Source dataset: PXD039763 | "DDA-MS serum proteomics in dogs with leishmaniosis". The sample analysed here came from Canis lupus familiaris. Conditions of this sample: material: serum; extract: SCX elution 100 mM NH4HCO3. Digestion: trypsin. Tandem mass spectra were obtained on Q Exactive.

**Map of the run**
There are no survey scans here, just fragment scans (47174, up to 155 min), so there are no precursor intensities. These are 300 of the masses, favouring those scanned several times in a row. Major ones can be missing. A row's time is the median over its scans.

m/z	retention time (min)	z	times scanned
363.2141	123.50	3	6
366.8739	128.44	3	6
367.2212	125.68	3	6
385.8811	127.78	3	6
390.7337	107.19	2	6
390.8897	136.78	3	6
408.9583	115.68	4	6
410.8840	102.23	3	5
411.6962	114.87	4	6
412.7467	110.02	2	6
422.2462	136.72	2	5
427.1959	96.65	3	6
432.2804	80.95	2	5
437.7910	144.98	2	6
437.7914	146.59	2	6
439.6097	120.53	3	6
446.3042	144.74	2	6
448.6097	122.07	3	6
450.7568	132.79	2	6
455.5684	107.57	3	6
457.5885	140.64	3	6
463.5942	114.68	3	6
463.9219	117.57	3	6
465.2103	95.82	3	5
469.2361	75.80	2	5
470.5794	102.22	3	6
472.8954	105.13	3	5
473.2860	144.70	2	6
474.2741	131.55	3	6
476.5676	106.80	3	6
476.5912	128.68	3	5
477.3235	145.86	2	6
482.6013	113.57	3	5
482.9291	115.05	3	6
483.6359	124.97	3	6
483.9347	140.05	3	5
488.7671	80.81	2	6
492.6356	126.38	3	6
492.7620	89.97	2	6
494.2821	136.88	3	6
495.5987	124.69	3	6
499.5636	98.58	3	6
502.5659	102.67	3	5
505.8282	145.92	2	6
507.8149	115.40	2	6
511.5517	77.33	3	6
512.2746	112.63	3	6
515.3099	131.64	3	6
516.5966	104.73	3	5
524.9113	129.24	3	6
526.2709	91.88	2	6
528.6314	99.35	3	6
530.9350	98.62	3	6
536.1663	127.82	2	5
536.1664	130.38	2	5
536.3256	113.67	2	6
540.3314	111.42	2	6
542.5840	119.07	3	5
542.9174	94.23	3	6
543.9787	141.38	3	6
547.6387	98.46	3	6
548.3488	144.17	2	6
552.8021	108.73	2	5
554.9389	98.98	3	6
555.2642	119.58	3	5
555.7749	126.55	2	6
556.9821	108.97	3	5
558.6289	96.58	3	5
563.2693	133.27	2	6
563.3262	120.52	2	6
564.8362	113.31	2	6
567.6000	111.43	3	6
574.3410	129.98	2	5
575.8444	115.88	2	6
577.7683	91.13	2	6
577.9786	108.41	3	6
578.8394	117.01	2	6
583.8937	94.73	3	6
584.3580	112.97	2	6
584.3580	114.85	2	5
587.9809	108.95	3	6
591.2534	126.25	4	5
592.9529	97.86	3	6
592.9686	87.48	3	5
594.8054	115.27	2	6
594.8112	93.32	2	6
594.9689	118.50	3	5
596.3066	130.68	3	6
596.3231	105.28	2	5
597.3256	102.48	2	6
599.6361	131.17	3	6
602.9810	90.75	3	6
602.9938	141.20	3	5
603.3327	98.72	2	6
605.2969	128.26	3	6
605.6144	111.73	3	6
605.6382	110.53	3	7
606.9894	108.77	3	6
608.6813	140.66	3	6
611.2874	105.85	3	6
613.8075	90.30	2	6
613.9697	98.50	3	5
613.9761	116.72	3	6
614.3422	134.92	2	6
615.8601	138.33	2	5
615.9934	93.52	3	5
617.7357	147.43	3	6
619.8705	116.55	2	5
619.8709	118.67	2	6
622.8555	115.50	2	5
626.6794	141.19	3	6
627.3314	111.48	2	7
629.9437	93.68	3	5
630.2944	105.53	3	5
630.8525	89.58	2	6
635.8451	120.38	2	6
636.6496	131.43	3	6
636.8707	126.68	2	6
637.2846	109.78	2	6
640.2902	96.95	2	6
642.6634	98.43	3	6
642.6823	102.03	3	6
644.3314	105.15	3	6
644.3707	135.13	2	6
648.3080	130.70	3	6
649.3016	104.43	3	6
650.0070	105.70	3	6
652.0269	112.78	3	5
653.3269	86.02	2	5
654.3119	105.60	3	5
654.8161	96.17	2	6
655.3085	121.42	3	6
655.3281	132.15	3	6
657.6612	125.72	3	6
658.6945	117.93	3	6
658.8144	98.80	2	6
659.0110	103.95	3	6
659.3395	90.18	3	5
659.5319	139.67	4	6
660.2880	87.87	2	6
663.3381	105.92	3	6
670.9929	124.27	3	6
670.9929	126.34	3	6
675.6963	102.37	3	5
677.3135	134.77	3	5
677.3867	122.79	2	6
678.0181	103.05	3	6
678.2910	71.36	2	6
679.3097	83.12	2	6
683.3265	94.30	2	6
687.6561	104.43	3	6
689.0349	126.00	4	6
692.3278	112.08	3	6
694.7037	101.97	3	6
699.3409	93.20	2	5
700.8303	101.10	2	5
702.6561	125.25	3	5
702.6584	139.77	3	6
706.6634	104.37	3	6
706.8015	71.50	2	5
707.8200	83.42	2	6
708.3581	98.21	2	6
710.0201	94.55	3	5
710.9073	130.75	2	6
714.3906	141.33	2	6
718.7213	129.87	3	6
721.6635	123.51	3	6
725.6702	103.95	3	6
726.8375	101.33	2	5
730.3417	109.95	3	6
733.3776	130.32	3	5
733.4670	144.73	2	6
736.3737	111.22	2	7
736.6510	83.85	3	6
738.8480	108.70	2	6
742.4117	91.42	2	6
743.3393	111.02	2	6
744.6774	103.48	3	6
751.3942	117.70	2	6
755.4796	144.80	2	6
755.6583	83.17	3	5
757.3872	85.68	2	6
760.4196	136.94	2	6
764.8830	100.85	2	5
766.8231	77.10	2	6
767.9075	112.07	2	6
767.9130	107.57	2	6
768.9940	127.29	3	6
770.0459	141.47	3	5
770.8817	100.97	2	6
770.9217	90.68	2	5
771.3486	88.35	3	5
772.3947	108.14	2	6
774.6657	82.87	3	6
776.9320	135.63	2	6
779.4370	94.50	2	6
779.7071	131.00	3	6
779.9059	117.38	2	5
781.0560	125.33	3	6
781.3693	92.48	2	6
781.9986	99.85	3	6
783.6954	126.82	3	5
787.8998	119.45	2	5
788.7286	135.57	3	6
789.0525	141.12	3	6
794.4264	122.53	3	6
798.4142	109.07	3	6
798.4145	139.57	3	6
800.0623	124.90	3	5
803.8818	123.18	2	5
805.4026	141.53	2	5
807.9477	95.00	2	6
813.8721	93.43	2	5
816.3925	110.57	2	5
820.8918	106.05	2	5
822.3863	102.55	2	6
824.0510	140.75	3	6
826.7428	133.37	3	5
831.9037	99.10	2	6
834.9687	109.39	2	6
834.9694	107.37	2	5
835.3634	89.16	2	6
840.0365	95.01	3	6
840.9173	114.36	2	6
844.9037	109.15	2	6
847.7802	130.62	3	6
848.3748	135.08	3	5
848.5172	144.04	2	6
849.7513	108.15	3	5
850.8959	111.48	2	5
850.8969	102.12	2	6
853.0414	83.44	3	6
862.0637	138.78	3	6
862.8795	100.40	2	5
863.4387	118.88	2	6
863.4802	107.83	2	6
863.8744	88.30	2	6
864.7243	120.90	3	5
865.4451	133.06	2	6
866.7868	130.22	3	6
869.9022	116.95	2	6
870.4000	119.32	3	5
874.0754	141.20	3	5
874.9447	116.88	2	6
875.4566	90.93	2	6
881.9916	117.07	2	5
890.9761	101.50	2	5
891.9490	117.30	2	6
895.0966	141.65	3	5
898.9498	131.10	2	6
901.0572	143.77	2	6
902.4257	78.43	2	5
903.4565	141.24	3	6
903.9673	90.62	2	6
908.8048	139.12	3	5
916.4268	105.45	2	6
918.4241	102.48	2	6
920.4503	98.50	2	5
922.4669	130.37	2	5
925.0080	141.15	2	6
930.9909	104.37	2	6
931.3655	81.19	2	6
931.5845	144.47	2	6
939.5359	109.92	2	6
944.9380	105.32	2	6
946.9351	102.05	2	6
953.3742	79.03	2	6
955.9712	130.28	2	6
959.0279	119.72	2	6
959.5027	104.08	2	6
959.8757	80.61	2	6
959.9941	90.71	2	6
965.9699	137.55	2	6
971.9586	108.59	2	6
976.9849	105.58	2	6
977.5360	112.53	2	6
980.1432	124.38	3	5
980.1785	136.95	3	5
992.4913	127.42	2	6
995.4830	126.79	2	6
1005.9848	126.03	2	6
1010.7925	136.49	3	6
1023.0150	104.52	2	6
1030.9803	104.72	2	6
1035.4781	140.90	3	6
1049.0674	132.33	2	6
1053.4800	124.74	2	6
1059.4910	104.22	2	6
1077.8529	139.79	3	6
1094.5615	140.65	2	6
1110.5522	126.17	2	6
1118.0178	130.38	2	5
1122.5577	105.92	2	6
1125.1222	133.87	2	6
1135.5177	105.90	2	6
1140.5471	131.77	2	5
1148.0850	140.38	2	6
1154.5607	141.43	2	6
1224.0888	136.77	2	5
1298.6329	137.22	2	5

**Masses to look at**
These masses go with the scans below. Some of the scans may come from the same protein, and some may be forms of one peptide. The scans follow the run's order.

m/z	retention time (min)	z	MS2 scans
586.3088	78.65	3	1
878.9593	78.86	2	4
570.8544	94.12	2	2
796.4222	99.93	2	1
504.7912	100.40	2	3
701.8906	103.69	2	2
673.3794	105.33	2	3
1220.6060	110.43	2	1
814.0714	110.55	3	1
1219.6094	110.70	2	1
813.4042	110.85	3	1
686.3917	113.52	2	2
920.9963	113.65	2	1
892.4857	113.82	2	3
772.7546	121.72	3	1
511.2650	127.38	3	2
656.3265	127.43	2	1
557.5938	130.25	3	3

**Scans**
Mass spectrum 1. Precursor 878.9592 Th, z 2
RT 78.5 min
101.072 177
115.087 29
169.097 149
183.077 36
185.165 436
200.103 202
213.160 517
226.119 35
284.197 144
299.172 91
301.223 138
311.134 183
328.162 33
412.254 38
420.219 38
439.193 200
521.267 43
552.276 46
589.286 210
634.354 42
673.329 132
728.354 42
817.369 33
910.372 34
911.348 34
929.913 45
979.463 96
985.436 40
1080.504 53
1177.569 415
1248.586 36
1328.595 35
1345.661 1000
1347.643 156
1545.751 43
Top hit: LVAQPAPTSEELTSASR (prob. 0.99)
Explained peaks: 101.07 [imm Q]; 169.10 [internal-PA]; 185.17 [a2]; 200.10 [internal-AQ]; 213.16 [b2]; 226.12 [internal-QP]; 284.20 [b3]; 299.17 [internal-VAQ]; 412.25 [b4]; 420.22 [y4]; 521.27 [y5]; 589.29 [y11++]; 634.35 [y6]; 673.33 [y13++]; 728.35 [y14-H2O++]; 979.46 [y9]; 1080.50 [y10]; 1177.57 [y11]; 1248.59 [y12]; 1345.66 [y13]

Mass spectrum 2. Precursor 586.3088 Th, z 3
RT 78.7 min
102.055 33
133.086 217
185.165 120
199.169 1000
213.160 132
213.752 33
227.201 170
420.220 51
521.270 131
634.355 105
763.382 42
The same neutral mass as scan 1, at another charge and at about the same time. The peaks in common include that scan's b2, y4, y5 and y6.
Top hit: LVAQPAPTSEELTSASR (prob. 0.90)
Explained peaks: 102.06 [imm E]; 185.17 [a2]; 213.16 [b2]; 420.22 [y4]; 521.27 [y5]; 634.36 [y6]; 763.38 [y7]

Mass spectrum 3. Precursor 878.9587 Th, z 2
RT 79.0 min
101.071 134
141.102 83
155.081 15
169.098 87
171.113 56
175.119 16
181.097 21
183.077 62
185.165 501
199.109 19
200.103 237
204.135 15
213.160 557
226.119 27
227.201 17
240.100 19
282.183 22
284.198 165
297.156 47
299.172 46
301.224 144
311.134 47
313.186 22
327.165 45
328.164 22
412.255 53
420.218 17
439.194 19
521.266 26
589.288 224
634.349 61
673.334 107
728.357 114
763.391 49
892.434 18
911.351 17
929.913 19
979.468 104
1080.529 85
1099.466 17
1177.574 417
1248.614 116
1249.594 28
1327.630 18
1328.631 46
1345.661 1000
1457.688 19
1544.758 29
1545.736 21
Same precursor as scan 1. The peaks in common include that scan's y5, y6, y9, y11, y11++, y12, y13 and y13++.
Top hit: LVAQPAPTSEELTSASR (prob. 0.99)
Explained peaks: 101.07 [imm Q]; 141.10 [internal-PA-CO]; 169.10 [internal-PA]; 171.11 [internal-VA]; 175.12 [y1]; 181.10 [internal-PT-H2O]; 185.17 [a2]; 199.11 [internal-PT]; 200.10 [internal-AQ]; 213.16 [b2]; 226.12 [internal-QP]; 284.20 [b3]; 297.16 [internal-AQP]; 299.17 [internal-VAQ]; 412.26 [b4]; 420.22 [y4]; 521.27 [y5]; 589.29 [y11++]; 634.35 [y6]; 673.33 [y13++]; 728.36 [y14-H2O++]; 763.39 [y7]; 892.43 [y8]; 979.47 [y9]; 1080.53 [y10]; 1177.57 [y11]; 1248.61 [y12]; 1327.63 [y13-H2O]; 1328.63 [y13-NH3]; 1345.66 [y13]; 1544.76 [y15]

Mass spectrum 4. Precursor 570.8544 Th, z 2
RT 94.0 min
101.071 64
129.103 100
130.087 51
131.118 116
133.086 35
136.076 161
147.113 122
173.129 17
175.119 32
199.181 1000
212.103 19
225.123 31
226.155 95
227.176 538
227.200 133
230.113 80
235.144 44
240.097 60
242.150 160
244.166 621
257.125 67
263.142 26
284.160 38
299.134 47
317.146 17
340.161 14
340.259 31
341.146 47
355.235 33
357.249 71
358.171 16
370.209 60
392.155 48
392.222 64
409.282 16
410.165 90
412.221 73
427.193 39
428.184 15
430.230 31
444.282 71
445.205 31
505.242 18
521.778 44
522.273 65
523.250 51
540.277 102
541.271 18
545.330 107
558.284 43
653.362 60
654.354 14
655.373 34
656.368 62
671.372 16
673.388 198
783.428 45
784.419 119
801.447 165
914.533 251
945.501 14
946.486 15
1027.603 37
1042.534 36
Top hit: LLLQQTSLPK (prob. 0.99)
Explained peaks: 101.07 [imm Q]; 129.10 [y1-H2O]; 130.09 [y1-NH3]; 147.11 [y1]; 199.18 [a2]; 212.10 [internal-QT-H2O]; 226.16 [y2-H2O]; 227.18 [b2]; 230.11 [internal-QT]; 242.15 [internal-LQ]; 244.17 [y2]; 257.13 [internal-QQ]; 299.13 [internal-QTS-H2O]; 317.15 [internal-QTS]; 340.16 [internal-QQT-H2O]; 340.26 [b3]; 355.24 [internal-LLQ]; 357.25 [y3]; 358.17 [internal-QQT]; 370.21 [internal-LQQ]; 392.22 [y7-H2O++]; 430.23 [internal-QTSL]; 444.28 [y4]; 445.21 [internal-QQTS]; 545.33 [y5]; 655.37 [y6-H2O]; 656.37 [y6-NH3]; 673.39 [y6]; 784.42 [y7-NH3]; 801.45 [y7]; 914.53 [y8]

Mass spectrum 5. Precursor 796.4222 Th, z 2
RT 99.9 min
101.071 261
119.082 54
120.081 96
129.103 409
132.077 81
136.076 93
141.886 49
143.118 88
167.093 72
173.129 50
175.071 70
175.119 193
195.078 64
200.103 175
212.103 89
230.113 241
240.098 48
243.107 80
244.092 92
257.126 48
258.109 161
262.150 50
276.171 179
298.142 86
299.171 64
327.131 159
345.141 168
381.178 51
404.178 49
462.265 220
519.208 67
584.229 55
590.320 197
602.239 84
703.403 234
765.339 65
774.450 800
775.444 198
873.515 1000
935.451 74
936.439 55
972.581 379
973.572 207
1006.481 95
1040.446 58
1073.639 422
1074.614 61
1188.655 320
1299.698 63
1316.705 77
Top hit: SSTQDTVVALQSLSR (prob. 0.99)
Explained peaks: 101.07 [imm Q]; 175.07 [b2]; 175.12 [y1]; 212.10 [internal-TQ-H2O]; 230.11 [internal-TQ]; 244.09 [internal-QD]; 258.11 [b3-H2O]; 262.15 [y2]; 327.13 [internal-TQD-H2O]; 345.14 [internal-TQD]; 404.18 [b4]; 462.27 [y4]; 519.21 [b5]; 590.32 [y5]; 602.24 [b6-H2O]; 703.40 [y6]; 774.45 [y7]; 873.52 [y8]; 972.58 [y9]; 1073.64 [y10]; 1188.66 [y11]; 1299.70 [y12-NH3]; 1316.71 [y12]

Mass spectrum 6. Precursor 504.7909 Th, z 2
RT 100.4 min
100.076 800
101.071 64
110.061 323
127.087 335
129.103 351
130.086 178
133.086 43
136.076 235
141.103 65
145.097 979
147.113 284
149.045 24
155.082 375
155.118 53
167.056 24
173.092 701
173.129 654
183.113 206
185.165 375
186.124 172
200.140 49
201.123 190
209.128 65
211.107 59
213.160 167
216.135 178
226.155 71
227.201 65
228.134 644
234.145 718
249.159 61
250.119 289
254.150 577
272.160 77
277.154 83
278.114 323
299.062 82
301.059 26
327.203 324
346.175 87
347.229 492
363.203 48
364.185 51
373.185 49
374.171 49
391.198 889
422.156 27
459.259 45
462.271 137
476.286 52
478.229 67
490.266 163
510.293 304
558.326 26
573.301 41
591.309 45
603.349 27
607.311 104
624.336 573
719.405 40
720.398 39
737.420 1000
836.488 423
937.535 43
Top hit: ATVLNYLSK (prob. 0.99)
Explained peaks: 129.10 [y1-H2O]; 130.09 [y1-NH3]; 136.08 [imm Y]; 145.10 [a2]; 147.11 [y1]; 155.08 [b2-H2O]; 173.09 [b2]; 173.13 [internal-TV-CO]; 183.11 [internal-TV-H2O]; 185.17 [internal-VL-CO]; 200.14 [internal-LN-CO]; 201.12 [internal-TV]; 213.16 [internal-VL]; 216.14 [y2-H2O]; 228.13 [internal-LN]; 234.15 [y2]; 249.16 [internal-YL-CO]; 250.12 [internal-NY-CO]; 254.15 [b3-H2O]; 272.16 [b3]; 277.15 [internal-YL]; 278.11 [internal-NY]; 327.20 [internal-VLN]; 346.18 [internal-YLS-H2O]; 347.23 [y3]; 364.19 [internal-YLS]; 391.20 [internal-LNY]; 478.23 [internal-NYLS]; 490.27 [internal-VLNY]; 510.29 [y4]; 607.31 [y5-NH3]; 624.34 [y5]; 719.41 [y6-H2O]; 720.40 [y6-NH3]; 737.42 [y6]; 836.49 [y7]; 937.54 [y8]

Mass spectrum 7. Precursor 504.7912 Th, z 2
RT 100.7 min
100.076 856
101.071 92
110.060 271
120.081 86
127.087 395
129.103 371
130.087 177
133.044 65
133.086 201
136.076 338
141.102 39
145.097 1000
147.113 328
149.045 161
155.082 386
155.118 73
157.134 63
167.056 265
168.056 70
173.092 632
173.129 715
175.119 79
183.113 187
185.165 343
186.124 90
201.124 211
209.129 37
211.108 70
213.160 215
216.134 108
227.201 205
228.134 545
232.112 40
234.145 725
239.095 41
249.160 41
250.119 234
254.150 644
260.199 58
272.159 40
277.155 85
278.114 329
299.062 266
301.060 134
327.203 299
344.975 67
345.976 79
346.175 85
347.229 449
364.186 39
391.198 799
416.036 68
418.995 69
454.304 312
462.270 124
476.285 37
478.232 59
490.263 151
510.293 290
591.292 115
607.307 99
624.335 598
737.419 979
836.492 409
Same precursor as scan 6 and at about the same time. The peaks in common include scan 6's b3, y1, y2, y3, y4, y5, y6 and y7.
Top hit: ATVLNYLSK (prob. 0.99)
Explained peaks: 129.10 [y1-H2O]; 130.09 [y1-NH3]; 136.08 [imm Y]; 145.10 [a2]; 147.11 [y1]; 155.08 [b2-H2O]; 173.09 [b2]; 173.13 [internal-TV-CO]; 183.11 [internal-TV-H2O]; 185.17 [internal-VL-CO]; 201.12 [internal-TV]; 213.16 [internal-VL]; 216.13 [y2-H2O]; 228.13 [internal-LN]; 234.15 [y2]; 249.16 [internal-YL-CO]; 250.12 [internal-NY-CO]; 254.15 [b3-H2O]; 272.16 [b3]; 277.16 [internal-YL]; 278.11 [internal-NY]; 327.20 [internal-VLN]; 346.18 [internal-YLS-H2O]; 347.23 [y3]; 364.19 [internal-YLS]; 391.20 [internal-LNY]; 478.23 [internal-NYLS]; 490.26 [internal-VLNY]; 510.29 [y4]; 607.31 [y5-NH3]; 624.34 [y5]; 737.42 [y6]; 836.49 [y7]

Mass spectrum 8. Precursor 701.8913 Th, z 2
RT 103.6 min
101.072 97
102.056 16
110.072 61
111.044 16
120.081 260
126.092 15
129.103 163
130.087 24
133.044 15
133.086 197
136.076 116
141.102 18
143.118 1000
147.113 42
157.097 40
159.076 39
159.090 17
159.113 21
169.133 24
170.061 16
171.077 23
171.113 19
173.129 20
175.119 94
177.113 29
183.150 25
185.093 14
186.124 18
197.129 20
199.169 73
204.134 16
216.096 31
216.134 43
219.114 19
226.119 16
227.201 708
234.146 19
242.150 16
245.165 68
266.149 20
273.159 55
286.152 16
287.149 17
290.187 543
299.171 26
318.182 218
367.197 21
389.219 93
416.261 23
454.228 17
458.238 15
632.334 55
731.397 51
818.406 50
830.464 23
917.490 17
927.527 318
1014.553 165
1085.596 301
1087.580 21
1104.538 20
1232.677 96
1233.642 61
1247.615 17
Top hit: [+57.0215]-LFASPVVSELQR (prob. 0.85)
Explained peaks: 101.07 [imm Q]; 102.06 [imm E]; 120.08 [imm F]; 143.12 [a1]; 157.10 [internal-SP-CO]; 159.08 [internal-AS]; 169.13 [internal-PV-CO]; 171.11 [b1]; 175.12 [y1]; 185.09 [internal-SP]; 197.13 [internal-PV]; 219.11 [internal-FA]; 242.15 [internal-LQ]; 286.15 [y2-NH3]; 290.19 [a2]; 318.18 [b2]; 389.22 [b3]; 416.26 [y3]; 458.24 [b4-H2O]; 632.33 [y5]; 731.40 [y6]; 830.46 [y7]; 927.53 [y8]; 1014.55 [y9]; 1085.60 [y10]; 1232.68 [y11]

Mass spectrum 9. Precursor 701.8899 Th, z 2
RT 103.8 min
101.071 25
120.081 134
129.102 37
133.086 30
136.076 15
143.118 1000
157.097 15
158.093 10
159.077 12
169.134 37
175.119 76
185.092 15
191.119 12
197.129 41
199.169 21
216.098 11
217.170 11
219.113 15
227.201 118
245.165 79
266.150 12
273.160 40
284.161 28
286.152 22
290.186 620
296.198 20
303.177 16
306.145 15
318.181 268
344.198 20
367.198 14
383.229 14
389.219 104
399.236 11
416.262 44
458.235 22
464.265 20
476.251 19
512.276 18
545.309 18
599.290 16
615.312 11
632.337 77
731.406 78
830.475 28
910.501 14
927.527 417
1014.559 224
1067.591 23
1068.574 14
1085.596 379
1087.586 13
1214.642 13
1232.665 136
Same precursor as scan 8 and at about the same time. Shared peaks include that scan's y3, y5, y6, y7, y8, y9, y10 and y11.
Top hit: [+57.0215]-LFASPVVSELQR (prob. 0.75)
Explained peaks: 101.07 [imm Q]; 120.08 [imm F]; 143.12 [a1]; 157.10 [internal-SP-CO]; 158.09 [y1-NH3]; 159.08 [internal-AS]; 169.13 [internal-PV-CO]; 175.12 [y1]; 185.09 [internal-SP]; 191.12 [internal-FA-CO]; 197.13 [internal-PV]; 219.11 [internal-FA]; 266.15 [internal-SPV-H2O]; 284.16 [internal-SPV]; 286.15 [y2-NH3]; 290.19 [a2]; 296.20 [internal-PVV]; 303.18 [y2]; 306.15 [internal-FAS]; 318.18 [b2]; 383.23 [internal-SPVV]; 389.22 [b3]; 399.24 [y3-NH3]; 416.26 [y3]; 458.24 [b4-H2O]; 464.27 [y8++]; 476.25 [b4]; 512.28 [internal-PVVSE]; 545.31 [y4]; 615.31 [y5-NH3]; 632.34 [y5]; 731.41 [y6]; 830.48 [y7]; 910.50 [y8-NH3]; 927.53 [y8]; 1014.56 [y9]; 1067.59 [y10-H2O]; 1068.57 [y10-NH3]; 1085.60 [y10]; 1232.67 [y11]

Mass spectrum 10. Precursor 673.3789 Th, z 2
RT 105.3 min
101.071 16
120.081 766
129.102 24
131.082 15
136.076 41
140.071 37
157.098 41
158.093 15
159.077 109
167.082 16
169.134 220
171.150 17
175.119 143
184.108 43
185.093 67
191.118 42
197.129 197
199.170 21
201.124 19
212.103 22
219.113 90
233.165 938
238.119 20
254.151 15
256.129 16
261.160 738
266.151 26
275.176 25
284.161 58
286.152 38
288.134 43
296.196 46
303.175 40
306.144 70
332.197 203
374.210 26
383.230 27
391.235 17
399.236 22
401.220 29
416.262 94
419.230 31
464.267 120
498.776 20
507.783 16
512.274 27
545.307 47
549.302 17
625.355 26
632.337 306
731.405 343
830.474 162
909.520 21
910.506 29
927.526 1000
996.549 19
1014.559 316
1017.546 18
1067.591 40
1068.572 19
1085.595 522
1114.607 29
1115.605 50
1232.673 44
Relative to scan 8, the neutral mass is about 57.02 Da lighter. The peaks in common include scan 8's y3, y5, y6, y7, y8, y9, y10 and y11. Shifted by that mass: that scan's b2 to 261.16, b3 to 332.20.
Top hit: LFASPVVSELQR (prob. 0.99)
Explained peaks: 101.07 [imm Q]; 120.08 [imm F]; 131.08 [internal-AS-CO]; 157.10 [internal-SP-CO]; 158.09 [y1-NH3]; 159.08 [internal-AS]; 167.08 [internal-SP-H2O]; 169.13 [internal-PV-CO]; 175.12 [y1]; 185.09 [internal-SP]; 191.12 [internal-FA-CO]; 197.13 [internal-PV]; 219.11 [internal-FA]; 233.17 [a2]; 238.12 [internal-ASP-H2O]; 256.13 [internal-ASP]; 261.16 [b2]; 266.15 [internal-SPV-H2O]; 284.16 [internal-SPV]; 286.15 [y2-NH3]; 288.13 [internal-FAS-H2O]; 296.20 [internal-PVV]; 303.18 [y2]; 306.14 [internal-FAS]; 332.20 [b3]; 383.23 [internal-SPVV]; 391.24 [a4]; 399.24 [y3-NH3]; 401.22 [b4-H2O]; 416.26 [y3]; 419.23 [b4]; 464.27 [y8++]; 498.78 [y9-H2O++]; 507.78 [y9++]; 512.27 [internal-PVVSE]; 545.31 [y4]; 625.36 [internal-PVVSEL]; 632.34 [y5]; 731.41 [y6]; 830.47 [y7]; 909.52 [y8-H2O]; 910.51 [y8-NH3]; 927.53 [y8]; 996.55 [y9-H2O]; 1014.56 [y9]; 1067.59 [y10-H2O]; 1068.57 [y10-NH3]; 1085.60 [y10]; 1232.67 [y11]

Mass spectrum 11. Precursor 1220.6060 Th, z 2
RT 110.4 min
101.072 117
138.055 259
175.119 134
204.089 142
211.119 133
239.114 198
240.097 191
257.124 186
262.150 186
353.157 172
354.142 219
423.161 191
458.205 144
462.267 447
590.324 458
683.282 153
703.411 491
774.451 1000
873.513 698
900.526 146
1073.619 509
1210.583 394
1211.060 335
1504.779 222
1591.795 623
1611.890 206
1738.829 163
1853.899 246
Top hit: QQNSQGGFSSTQDTVVALQSLSR with an M+2 precursor (prob. 0.99)
Explained peaks: 101.07 [a1]; 175.12 [y1]; 239.11 [b2-H2O]; 240.10 [b2-NH3]; 257.12 [b2]; 262.15 [y2]; 353.16 [b3-H2O]; 354.14 [b3-NH3]; 458.21 [b4]; 462.27 [y4]; 590.32 [y5]; 683.28 [b7-NH3]; 703.41 [y6]; 774.45 [y7]; 873.51 [y8]; 1073.62 [y10]; 1210.58 [p-H2O++]; 1504.78 [y14]

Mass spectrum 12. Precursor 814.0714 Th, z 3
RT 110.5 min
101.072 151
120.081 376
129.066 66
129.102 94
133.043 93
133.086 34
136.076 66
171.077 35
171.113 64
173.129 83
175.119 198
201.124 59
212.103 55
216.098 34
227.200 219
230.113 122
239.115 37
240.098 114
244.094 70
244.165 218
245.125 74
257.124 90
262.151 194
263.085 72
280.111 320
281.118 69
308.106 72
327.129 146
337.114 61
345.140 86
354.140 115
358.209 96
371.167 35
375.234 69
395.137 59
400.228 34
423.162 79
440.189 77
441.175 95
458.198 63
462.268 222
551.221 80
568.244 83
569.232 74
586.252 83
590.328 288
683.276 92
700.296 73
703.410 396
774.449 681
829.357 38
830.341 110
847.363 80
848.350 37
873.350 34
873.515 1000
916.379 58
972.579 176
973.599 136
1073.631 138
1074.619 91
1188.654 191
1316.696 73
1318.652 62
Top hit: QQNSQGGFSSTQDTVVALQSLSR with an M+2 precursor (prob. 0.99)
Explained peaks: 101.07 [a1]; 120.08 [imm F]; 171.11 [internal-VA]; 173.13 [internal-TV-CO]; 175.12 [y1]; 201.12 [internal-TV]; 212.10 [internal-TQ-H2O]; 216.10 [internal-SQ]; 230.11 [internal-TQ]; 239.12 [b2-H2O]; 240.10 [b2-NH3]; 244.09 [internal-QD]; 245.13 [y2-NH3]; 257.12 [b2]; 262.15 [y2]; 327.13 [internal-TQD-H2O]; 345.14 [internal-TQD]; 354.14 [b3-NH3]; 358.21 [y3-NH3]; 371.17 [b3]; 375.23 [y3]; 440.19 [b4-H2O]; 441.18 [b4-NH3]; 458.20 [b4]; 462.27 [y4]; 568.24 [b5-H2O]; 569.23 [b5-NH3]; 586.25 [b5]; 590.33 [y5]; 683.28 [b7-NH3]; 700.30 [b7]; 703.41 [y6]; 774.45 [y7]; 829.36 [b8-H2O]; 830.34 [b8-NH3]; 847.36 [b8]; 873.52 [y8]; 916.38 [b9-H2O]; 972.58 [y9]; 1073.63 [y10]; 1188.65 [y11]; 1316.70 [y12]

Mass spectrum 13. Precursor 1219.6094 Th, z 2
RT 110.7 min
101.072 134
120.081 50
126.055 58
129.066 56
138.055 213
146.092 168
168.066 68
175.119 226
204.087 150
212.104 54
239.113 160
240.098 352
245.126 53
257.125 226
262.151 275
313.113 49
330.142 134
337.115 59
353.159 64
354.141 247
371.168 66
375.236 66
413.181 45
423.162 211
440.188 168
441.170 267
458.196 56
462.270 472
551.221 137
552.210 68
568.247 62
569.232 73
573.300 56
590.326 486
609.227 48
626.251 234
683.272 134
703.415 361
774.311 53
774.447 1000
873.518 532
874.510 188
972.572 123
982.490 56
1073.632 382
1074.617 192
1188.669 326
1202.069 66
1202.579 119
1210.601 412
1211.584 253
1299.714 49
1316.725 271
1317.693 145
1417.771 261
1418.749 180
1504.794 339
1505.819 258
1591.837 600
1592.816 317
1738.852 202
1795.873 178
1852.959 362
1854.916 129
Against scan 5, this peptide measures about 846.37 Da heavier. Recurring here: scan 5's y5, y6, y7, y8, y9, y10, y11 and y12.
Top hit: QQNSQGGFSSTQDTVVALQSLSR (prob. 0.90)
Explained peaks: 101.07 [a1]; 120.08 [imm F]; 175.12 [y1]; 239.11 [b2-H2O]; 240.10 [b2-NH3]; 245.13 [y2-NH3]; 257.13 [b2]; 262.15 [y2]; 330.14 [internal-QNS]; 353.16 [b3-H2O]; 354.14 [b3-NH3]; 371.17 [b3]; 375.24 [y3]; 440.19 [b4-H2O]; 441.17 [b4-NH3]; 458.20 [b4]; 462.27 [y4]; 568.25 [b5-H2O]; 569.23 [b5-NH3]; 573.30 [y5-NH3]; 590.33 [y5]; 626.25 [b6-NH3]; 683.27 [b7-NH3]; 703.42 [y6]; 774.45 [y7]; 873.52 [y8]; 972.57 [y9]; 982.49 [y19-NH3++]; 1073.63 [y10]; 1188.67 [y11]; 1210.60 [p-H2O++]; 1316.73 [y12]; 1417.77 [y13]; 1504.79 [y14]; 1591.84 [y15]; 1852.96 [y18]

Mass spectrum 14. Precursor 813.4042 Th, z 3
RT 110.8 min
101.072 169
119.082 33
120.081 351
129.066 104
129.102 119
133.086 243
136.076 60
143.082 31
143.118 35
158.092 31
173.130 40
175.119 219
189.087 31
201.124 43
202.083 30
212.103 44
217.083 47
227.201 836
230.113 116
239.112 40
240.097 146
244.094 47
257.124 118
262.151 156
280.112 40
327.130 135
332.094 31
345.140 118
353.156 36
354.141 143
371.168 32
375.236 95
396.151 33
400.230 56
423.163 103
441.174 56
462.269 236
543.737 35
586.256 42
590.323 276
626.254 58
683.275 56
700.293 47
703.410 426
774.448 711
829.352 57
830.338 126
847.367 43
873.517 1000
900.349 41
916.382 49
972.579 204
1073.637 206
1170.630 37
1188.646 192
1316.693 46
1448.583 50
The same neutral mass as scan 13, in a different charge state and at about the same time. The peaks in common include scan 13's y4, y5, y6, y7, y8, y9, y10 and y11.
Top hit: QQNSQGGFSSTQDTVVALQSLSR (prob. 0.99)
Explained peaks: 101.07 [a1]; 120.08 [imm F]; 158.09 [y1-NH3]; 173.13 [internal-TV-CO]; 175.12 [y1]; 189.09 [internal-ST]; 201.12 [internal-TV]; 202.08 [internal-NS]; 212.10 [internal-TQ-H2O]; 217.08 [internal-DT]; 230.11 [internal-TQ]; 239.11 [b2-H2O]; 240.10 [b2-NH3]; 244.09 [internal-QD]; 257.12 [b2]; 262.15 [y2]; 327.13 [internal-TQD-H2O]; 345.14 [internal-TQD]; 353.16 [b3-H2O]; 354.14 [b3-NH3]; 371.17 [b3]; 375.24 [y3]; 441.17 [b4-NH3]; 462.27 [y4]; 586.26 [b5]; 590.32 [y5]; 626.25 [b6-NH3]; 683.28 [b7-NH3]; 700.29 [b7]; 703.41 [y6]; 774.45 [y7]; 829.35 [b8-H2O]; 830.34 [b8-NH3]; 847.37 [b8]; 873.52 [y8]; 916.38 [b9-H2O]; 972.58 [y9]; 1073.64 [y10]; 1170.63 [y11-H2O]; 1188.65 [y11]; 1316.69 [y12]; 1448.58 [b14-H2O]

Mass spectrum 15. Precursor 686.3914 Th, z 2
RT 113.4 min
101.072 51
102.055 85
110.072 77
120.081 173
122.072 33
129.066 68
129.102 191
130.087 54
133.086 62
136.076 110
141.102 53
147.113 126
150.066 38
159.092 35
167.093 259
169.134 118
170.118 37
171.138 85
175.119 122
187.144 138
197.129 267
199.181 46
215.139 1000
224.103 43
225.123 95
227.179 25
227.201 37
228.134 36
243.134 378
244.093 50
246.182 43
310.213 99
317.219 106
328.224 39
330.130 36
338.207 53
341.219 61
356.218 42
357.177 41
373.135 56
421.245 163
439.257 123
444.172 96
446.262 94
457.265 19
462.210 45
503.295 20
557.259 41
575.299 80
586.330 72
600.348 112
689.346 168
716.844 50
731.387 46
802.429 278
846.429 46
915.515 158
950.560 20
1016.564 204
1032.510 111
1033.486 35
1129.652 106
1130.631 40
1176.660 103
Top hit: EILTLLNEEAVK (prob. 0.99)
Explained peaks: 102.06 [a1]; 129.10 [y1-H2O]; 130.09 [y1-NH3]; 147.11 [y1]; 215.14 [a2]; 225.12 [b2-H2O]; 228.13 [internal-LN]; 243.13 [b2]; 244.09 [internal-NE]; 246.18 [y2]; 317.22 [y3]; 328.22 [a3]; 330.13 [internal-EEA]; 338.21 [b3-H2O]; 341.22 [internal-LLN]; 356.22 [b3]; 357.18 [internal-LNE]; 373.14 [internal-NEE]; 439.26 [b4-H2O]; 444.17 [internal-NEEA]; 446.26 [y4]; 457.27 [b4]; 575.30 [y5]; 689.35 [y6]; 802.43 [y7]; 915.52 [y8]; 1016.56 [y9]; 1129.65 [y10]

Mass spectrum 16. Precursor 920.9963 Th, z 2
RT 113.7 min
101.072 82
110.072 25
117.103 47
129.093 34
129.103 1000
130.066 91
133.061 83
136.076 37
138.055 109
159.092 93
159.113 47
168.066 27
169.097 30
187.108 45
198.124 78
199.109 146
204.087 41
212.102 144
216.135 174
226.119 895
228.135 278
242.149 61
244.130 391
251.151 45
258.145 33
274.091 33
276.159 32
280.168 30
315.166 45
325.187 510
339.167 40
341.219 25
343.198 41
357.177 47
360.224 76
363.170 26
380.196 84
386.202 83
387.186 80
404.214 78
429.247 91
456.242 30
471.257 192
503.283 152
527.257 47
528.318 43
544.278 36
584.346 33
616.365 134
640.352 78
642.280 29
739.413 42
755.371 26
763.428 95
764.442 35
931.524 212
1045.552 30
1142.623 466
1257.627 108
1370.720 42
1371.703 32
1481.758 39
Top hit: [+57.0215]-VSVQLDPNPAFLVQEK (prob. 0.75)
Explained peaks: 101.07 [imm Q]; 129.10 [a1]; 159.11 [internal-SV-CO]; 169.10 [internal-PA]; 187.11 [internal-SV]; 212.10 [internal-PN]; 216.14 [a2]; 226.12 [b2-H2O]; 228.14 [internal-VQ]; 242.15 [internal-QL]; 244.13 [b2]; 258.15 [y2-H2O]; 276.16 [y2]; 315.17 [internal-SVQ]; 325.19 [b3-H2O]; 341.22 [internal-VQL]; 343.20 [b3]; 357.18 [internal-QLD]; 386.20 [y3-H2O]; 387.19 [y3-NH3]; 404.21 [y3]; 429.25 [internal-PAFL]; 471.26 [b4]; 503.28 [y4]; 527.26 [internal-PNPAF]; 528.32 [internal-PAFLV]; 584.35 [b5]; 616.37 [y5]; 763.43 [y6]; 931.52 [y8]; 1045.55 [y9]; 1142.62 [y10]; 1257.63 [y11]; 1370.72 [y12]; 1481.76 [y13-NH3]

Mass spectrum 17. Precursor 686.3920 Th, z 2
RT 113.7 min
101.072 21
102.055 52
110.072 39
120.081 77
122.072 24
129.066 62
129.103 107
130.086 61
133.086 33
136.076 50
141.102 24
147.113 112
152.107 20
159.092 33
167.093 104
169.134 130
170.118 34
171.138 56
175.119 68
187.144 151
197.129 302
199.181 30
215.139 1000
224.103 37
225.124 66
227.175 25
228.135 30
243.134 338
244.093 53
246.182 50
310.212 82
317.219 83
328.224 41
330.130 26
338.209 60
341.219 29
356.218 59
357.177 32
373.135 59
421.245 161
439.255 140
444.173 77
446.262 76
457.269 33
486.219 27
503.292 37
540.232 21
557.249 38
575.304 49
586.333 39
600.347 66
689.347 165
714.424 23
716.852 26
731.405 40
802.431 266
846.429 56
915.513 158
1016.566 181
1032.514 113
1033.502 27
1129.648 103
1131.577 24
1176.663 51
The same precursor as scan 15 and at about the same time. Shared peaks include scan 15's y3, y4, y5, y6, y7, y8, y9 and y10.
Top hit: EILTLLNEEAVK (prob. 0.99)
Explained peaks: 102.06 [a1]; 129.10 [y1-H2O]; 130.09 [y1-NH3]; 147.11 [y1]; 199.18 [internal-IL-CO]; 215.14 [a2]; 225.12 [b2-H2O]; 227.18 [internal-IL]; 228.14 [internal-LN]; 243.13 [b2]; 244.09 [internal-NE]; 246.18 [y2]; 317.22 [y3]; 328.22 [a3]; 330.13 [internal-EEA]; 338.21 [b3-H2O]; 341.22 [internal-LLN]; 356.22 [b3]; 357.18 [internal-LNE]; 373.14 [internal-NEE]; 439.26 [b4-H2O]; 444.17 [internal-NEEA]; 446.26 [y4]; 457.27 [b4]; 486.22 [internal-LNEE]; 575.30 [y5]; 689.35 [y6]; 802.43 [y7]; 915.51 [y8]; 1016.57 [y9]; 1129.65 [y10]

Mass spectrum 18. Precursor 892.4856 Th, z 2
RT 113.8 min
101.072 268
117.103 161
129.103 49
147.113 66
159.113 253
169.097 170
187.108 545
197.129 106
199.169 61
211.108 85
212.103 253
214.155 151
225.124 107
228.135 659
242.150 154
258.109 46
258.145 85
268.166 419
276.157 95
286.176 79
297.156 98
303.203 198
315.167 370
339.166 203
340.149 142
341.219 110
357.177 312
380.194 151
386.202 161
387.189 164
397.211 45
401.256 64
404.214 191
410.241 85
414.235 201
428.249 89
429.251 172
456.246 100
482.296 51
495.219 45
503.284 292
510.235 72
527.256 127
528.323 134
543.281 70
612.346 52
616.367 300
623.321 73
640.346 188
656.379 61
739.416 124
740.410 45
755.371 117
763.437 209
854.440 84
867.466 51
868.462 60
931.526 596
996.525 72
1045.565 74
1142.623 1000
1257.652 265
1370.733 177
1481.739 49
Top hit: VSVQLDPNPAFLVQEK (prob. 0.99)
Explained peaks: 101.07 [imm Q]; 129.10 [y1-H2O]; 147.11 [y1]; 159.11 [a2]; 169.10 [b2-H2O]; 187.11 [b2]; 212.10 [internal-PN]; 214.16 [internal-QL-CO]; 228.14 [internal-VQ]; 242.15 [internal-QL]; 258.11 [internal-QE]; 258.15 [y2-H2O]; 268.17 [b3-H2O]; 276.16 [y2]; 286.18 [b3]; 297.16 [internal-SVQ-H2O]; 315.17 [internal-SVQ]; 341.22 [internal-VQL]; 357.18 [internal-QLD]; 380.19 [internal-PNPA]; 386.20 [y3-H2O]; 387.19 [y3-NH3]; 397.21 [b4-NH3]; 404.21 [y3]; 414.24 [b4]; 428.25 [internal-SVQL]; 429.25 [internal-PAFL]; 456.25 [internal-VQLD]; 503.28 [y4]; 616.37 [y5]; 640.35 [internal-PNPAFL]; 656.38 [internal-PAFLVQ]; 763.44 [y6]; 931.53 [y8]; 1045.57 [y9]; 1142.62 [y10]; 1257.65 [y11]; 1370.73 [y12]

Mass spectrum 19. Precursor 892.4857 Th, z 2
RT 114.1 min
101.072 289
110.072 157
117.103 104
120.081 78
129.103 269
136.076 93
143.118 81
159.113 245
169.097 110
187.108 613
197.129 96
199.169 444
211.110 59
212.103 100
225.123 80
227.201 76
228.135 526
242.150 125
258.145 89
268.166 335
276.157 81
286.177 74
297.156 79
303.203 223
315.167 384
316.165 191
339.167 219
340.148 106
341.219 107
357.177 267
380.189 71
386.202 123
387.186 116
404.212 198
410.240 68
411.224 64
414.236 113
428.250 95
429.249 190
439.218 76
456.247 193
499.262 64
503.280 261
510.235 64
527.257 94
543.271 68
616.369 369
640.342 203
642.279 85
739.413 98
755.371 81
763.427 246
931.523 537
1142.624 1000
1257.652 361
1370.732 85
Same precursor as scan 18 and at about the same time. Shared peaks include that scan's y3, y4, y5, y6, y8, y10, y11 and y12.
Top hit: VSVQLDPNPAFLVQEK (prob. 0.99)
Explained peaks: 101.07 [imm Q]; 120.08 [imm F]; 129.10 [y1-H2O]; 159.11 [a2]; 169.10 [b2-H2O]; 187.11 [b2]; 212.10 [internal-PN]; 228.14 [internal-VQ]; 242.15 [internal-QL]; 258.15 [y2-H2O]; 268.17 [b3-H2O]; 276.16 [y2]; 286.18 [b3]; 297.16 [internal-SVQ-H2O]; 315.17 [internal-SVQ]; 316.17 [internal-PAF]; 341.22 [internal-VQL]; 357.18 [internal-QLD]; 386.20 [y3-H2O]; 387.19 [y3-NH3]; 404.21 [y3]; 414.24 [b4]; 428.25 [internal-SVQL]; 429.25 [internal-PAFL]; 456.25 [internal-VQLD]; 503.28 [y4]; 616.37 [y5]; 640.34 [internal-PNPAFL]; 763.43 [y6]; 931.52 [y8]; 1142.62 [y10]; 1257.65 [y11]; 1370.73 [y12]

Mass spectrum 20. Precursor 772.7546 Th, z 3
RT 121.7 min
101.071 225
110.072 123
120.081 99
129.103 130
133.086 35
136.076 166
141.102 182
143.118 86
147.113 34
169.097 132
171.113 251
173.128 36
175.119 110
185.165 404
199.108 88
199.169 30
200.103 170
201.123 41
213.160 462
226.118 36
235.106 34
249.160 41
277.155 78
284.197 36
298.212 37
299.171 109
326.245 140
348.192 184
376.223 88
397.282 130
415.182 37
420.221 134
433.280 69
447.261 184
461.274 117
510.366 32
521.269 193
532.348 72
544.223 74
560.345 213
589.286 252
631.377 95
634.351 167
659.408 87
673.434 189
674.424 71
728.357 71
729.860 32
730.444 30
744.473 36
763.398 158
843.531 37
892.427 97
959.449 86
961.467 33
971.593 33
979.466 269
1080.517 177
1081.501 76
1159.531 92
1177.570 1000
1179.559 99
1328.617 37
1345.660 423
Relative to scan 2, this peptide measures about 559.34 Da heavier. The peaks in common include that scan's y4, y5, y6 and y7.
Top hit: VLLAYLVAQPAPTSEELTSASR (prob. 0.99)
Explained peaks: 101.07 [imm Q]; 136.08 [imm Y]; 141.10 [internal-PA-CO]; 143.12 [internal-VA-CO]; 169.10 [internal-PA]; 171.11 [internal-VA]; 175.12 [y1]; 185.17 [a2]; 199.11 [internal-PT]; 200.10 [internal-AQ]; 213.16 [b2]; 226.12 [internal-QP]; 235.11 [internal-AY]; 249.16 [internal-YL-CO]; 277.16 [internal-YL]; 284.20 [internal-LVA]; 298.21 [internal-LLA]; 299.17 [internal-VAQ]; 326.25 [b3]; 348.19 [internal-LAY]; 376.22 [internal-YLV]; 397.28 [b4]; 415.18 [internal-PTSE]; 420.22 [y4]; 447.26 [internal-AYLV]; 461.27 [internal-LLAY]; 521.27 [y5]; 532.35 [a5]; 544.22 [internal-PTSEE]; 560.35 [b5]; 589.29 [y11++]; 634.35 [y6]; 673.43 [b6]; 728.36 [y14-H2O++]; 763.40 [y7]; 843.53 [b8]; 892.43 [y8]; 961.47 [y9-H2O]; 971.59 [b9]; 979.47 [y9]; 1080.52 [y10]; 1177.57 [y11]; 1328.62 [y13-NH3]; 1345.66 [y13]

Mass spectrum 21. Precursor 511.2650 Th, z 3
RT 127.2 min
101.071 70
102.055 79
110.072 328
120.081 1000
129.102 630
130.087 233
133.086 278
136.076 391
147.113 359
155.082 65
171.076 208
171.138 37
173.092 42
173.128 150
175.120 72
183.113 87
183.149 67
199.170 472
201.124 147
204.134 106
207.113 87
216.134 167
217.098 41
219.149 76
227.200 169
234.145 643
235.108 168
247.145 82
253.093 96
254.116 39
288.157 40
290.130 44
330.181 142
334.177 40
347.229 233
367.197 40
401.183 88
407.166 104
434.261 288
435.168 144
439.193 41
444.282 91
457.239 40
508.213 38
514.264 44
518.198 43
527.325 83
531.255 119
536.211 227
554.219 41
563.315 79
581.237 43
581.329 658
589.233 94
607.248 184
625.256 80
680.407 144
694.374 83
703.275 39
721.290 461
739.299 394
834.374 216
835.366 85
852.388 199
Top hit: EADHTANLVFSLSK (prob. 0.99)
Explained peaks: 102.06 [a1]; 110.07 [imm H]; 120.08 [imm F]; 129.10 [y1-H2O]; 130.09 [y1-NH3]; 147.11 [y1]; 173.09 [a2]; 173.13 [internal-SL-CO]; 183.11 [internal-SL-H2O]; 201.12 [internal-SL]; 207.11 [internal-FS-CO]; 216.13 [y2-H2O]; 217.10 [internal-FS-H2O]; 219.15 [internal-VF-CO]; 234.15 [y2]; 235.11 [internal-FS]; 247.15 [internal-VF]; 253.09 [internal-DH]; 288.16 [internal-SLS]; 334.18 [internal-VFS]; 347.23 [y3]; 434.26 [y4]; 536.21 [b5-H2O]; 554.22 [b5]; 563.32 [y5-H2O]; 581.33 [y5]; 607.25 [b6-H2O]; 625.26 [b6]; 721.29 [b7-H2O]; 739.30 [b7]; 834.37 [b8-H2O]; 835.37 [b8-NH3]; 852.39 [b8]

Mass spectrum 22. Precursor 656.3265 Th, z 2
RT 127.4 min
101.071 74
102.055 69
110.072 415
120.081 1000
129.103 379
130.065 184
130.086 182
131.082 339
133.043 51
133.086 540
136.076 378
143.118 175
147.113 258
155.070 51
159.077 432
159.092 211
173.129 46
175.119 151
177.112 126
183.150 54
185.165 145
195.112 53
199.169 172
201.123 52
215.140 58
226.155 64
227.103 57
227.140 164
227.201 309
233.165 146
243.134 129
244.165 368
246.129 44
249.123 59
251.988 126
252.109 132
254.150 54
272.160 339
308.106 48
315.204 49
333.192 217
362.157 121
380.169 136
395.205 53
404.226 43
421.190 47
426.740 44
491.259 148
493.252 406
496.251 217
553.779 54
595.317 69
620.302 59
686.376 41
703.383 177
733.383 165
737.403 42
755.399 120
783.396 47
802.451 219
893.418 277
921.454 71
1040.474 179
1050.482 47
Top hit: SALFC[+57.0215]LESAWK (prob. 0.99)
Explained peaks: 102.06 [imm E]; 120.08 [imm F]; 129.10 [y1-H2O]; 130.09 [y1-NH3]; 131.08 [a2]; 133.04 [imm C(cam)]; 147.11 [y1]; 159.08 [b2]; 159.09 [imm W]; 244.17 [a3]; 254.15 [b3-H2O]; 272.16 [b3]; 333.19 [y2]; 404.23 [y3]; 421.19 [internal-LFC[+57.0215]]; 491.26 [y4]; 620.30 [y5]; 733.38 [y6]; 893.42 [y7]; 1040.47 [y8]

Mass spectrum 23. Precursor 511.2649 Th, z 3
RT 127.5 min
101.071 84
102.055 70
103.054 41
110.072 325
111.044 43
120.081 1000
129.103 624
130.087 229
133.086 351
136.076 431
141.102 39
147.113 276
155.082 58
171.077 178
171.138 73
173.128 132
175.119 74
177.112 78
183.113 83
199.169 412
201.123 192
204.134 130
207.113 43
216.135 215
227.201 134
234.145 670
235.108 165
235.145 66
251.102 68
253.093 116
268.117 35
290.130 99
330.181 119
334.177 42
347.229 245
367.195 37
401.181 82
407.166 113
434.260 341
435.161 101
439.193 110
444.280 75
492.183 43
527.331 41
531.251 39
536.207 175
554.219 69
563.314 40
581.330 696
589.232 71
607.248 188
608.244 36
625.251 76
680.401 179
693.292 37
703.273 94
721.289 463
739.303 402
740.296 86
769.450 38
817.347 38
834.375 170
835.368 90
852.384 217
Same precursor as scan 21 and at about the same time. Recurring here: that scan's b6, b7, b8, y1, y2, y3, y4 and y5.
Top hit: EADHTANLVFSLSK (prob. 0.99)
Explained peaks: 102.06 [a1]; 110.07 [imm H]; 120.08 [imm F]; 129.10 [y1-H2O]; 130.09 [y1-NH3]; 147.11 [y1]; 173.13 [internal-SL-CO]; 183.11 [internal-SL-H2O]; 201.12 [internal-SL]; 207.11 [internal-FS-CO]; 216.14 [y2-H2O]; 234.15 [y2]; 235.11 [internal-FS]; 253.09 [internal-DH]; 334.18 [internal-VFS]; 347.23 [y3]; 434.26 [y4]; 435.16 [b4-H2O]; 536.21 [b5-H2O]; 554.22 [b5]; 563.31 [y5-H2O]; 581.33 [y5]; 607.25 [b6-H2O]; 625.25 [b6]; 680.40 [y6]; 721.29 [b7-H2O]; 739.30 [b7]; 834.38 [b8-H2O]; 835.37 [b8-NH3]; 852.38 [b8]

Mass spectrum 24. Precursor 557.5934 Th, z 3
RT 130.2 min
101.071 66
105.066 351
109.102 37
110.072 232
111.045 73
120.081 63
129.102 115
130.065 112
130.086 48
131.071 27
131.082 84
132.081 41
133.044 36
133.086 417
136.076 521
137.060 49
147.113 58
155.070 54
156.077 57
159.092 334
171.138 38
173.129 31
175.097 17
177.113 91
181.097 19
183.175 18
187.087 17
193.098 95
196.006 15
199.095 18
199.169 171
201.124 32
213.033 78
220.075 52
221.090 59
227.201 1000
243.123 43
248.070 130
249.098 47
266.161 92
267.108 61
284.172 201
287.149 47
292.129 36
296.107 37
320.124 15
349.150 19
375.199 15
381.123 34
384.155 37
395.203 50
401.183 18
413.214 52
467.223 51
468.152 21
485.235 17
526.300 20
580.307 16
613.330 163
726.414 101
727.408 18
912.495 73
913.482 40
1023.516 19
Top hit: SC[+57.0215]YGYQWLSIEHK (prob. 0.99)
Explained peaks: 101.07 [imm Q]; 110.07 [imm H]; 129.10 [y1-H2O]; 130.09 [y1-NH3]; 133.04 [imm C(cam)]; 136.08 [imm Y]; 147.11 [y1]; 159.09 [imm W]; 220.08 [a2]; 248.07 [b2]; 266.16 [y2-H2O]; 284.17 [y2]; 349.15 [internal-GYQ]; 381.12 [internal-C[+57.0215]YG]; 384.16 [internal-YGY]; 395.20 [y3-H2O]; 413.21 [y3]; 467.22 [internal-SIEH]; 468.15 [b4]; 526.30 [y4]; 613.33 [y5]; 726.41 [y6]; 912.50 [y7]; 1023.52 [y8-NH3]

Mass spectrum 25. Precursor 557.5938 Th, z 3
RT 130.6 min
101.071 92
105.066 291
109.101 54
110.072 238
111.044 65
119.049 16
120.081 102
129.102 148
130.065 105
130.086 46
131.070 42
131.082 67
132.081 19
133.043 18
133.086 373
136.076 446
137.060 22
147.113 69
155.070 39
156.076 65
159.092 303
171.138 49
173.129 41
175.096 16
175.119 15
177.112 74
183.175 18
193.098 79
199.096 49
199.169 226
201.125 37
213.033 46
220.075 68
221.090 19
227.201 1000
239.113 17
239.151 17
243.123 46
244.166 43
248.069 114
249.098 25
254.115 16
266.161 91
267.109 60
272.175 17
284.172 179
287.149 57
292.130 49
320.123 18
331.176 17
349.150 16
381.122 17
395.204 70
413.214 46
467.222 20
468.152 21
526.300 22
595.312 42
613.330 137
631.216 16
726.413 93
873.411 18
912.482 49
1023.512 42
Same precursor as scan 24 and at about the same time. Recurring here: that scan's b2, b4, y1, y2, y3, y4, y5 and y6.
Top hit: SC[+57.0215]YGYQWLSIEHK (prob. 0.99)
Explained peaks: 101.07 [imm Q]; 110.07 [imm H]; 129.10 [y1-H2O]; 130.09 [y1-NH3]; 133.04 [imm C(cam)]; 136.08 [imm Y]; 147.11 [y1]; 159.09 [imm W]; 220.08 [a2]; 248.07 [b2]; 266.16 [y2-H2O]; 284.17 [y2]; 349.15 [internal-GYQ]; 381.12 [internal-C[+57.0215]YG]; 395.20 [y3-H2O]; 413.21 [y3]; 467.22 [internal-SIEH]; 468.15 [b4]; 526.30 [y4]; 613.33 [y5]; 631.22 [b5]; 726.41 [y6]

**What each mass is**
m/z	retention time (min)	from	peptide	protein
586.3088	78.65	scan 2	LVAQPAPTSEELTSASR	A2M
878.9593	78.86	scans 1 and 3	LVAQPAPTSEELTSASR	A2M
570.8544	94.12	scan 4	LLLQQTSLPK	A2M
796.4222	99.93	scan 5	SSTQDTVVALQSLSR	A2M
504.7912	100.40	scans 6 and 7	ATVLNYLSK	A2M
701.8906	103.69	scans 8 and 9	[+57.0215]-LFASPVVSELQR	A2M
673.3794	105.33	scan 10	LFASPVVSELQR	A2M
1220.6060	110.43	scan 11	QQNSQGGFSSTQDTVVALQSLSR with an M+2 precursor	A2M
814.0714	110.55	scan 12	QQNSQGGFSSTQDTVVALQSLSR with an M+2 precursor	A2M
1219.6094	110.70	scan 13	QQNSQGGFSSTQDTVVALQSLSR	A2M
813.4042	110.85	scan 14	QQNSQGGFSSTQDTVVALQSLSR	A2M
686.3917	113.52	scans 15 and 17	EILTLLNEEAVK	A2M
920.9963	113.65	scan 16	[+57.0215]-VSVQLDPNPAFLVQEK (uncertain)	A2M, if the peptide is right
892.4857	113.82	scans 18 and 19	VSVQLDPNPAFLVQEK	A2M
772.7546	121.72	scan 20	VLLAYLVAQPAPTSEELTSASR	A2M
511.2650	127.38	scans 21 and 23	EADHTANLVFSLSK	A2M
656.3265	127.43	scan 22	SALFC[+57.0215]LESAWK	A2M
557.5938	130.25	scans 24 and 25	SC[+57.0215]YGYQWLSIEHK	A2M

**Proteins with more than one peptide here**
- Scans 1, 2, 3, 4, 5, 6, 7, 8, 10, 11, 12, 13, 14, 15, 17, 18, 19, 20, 21, 22, 23, 24 and 25: 12 peptides of Alpha-2-macroglobulin (A2M, A0A8C0PDB0). These scans cover residues 430-456, 705-716, 815-823, 827-842, 1124-1134, 1166-1177, 1213-1234, 1242-1264 and 1299-1308 of its 1475 residues. Scans 9 and 16 may belong here too.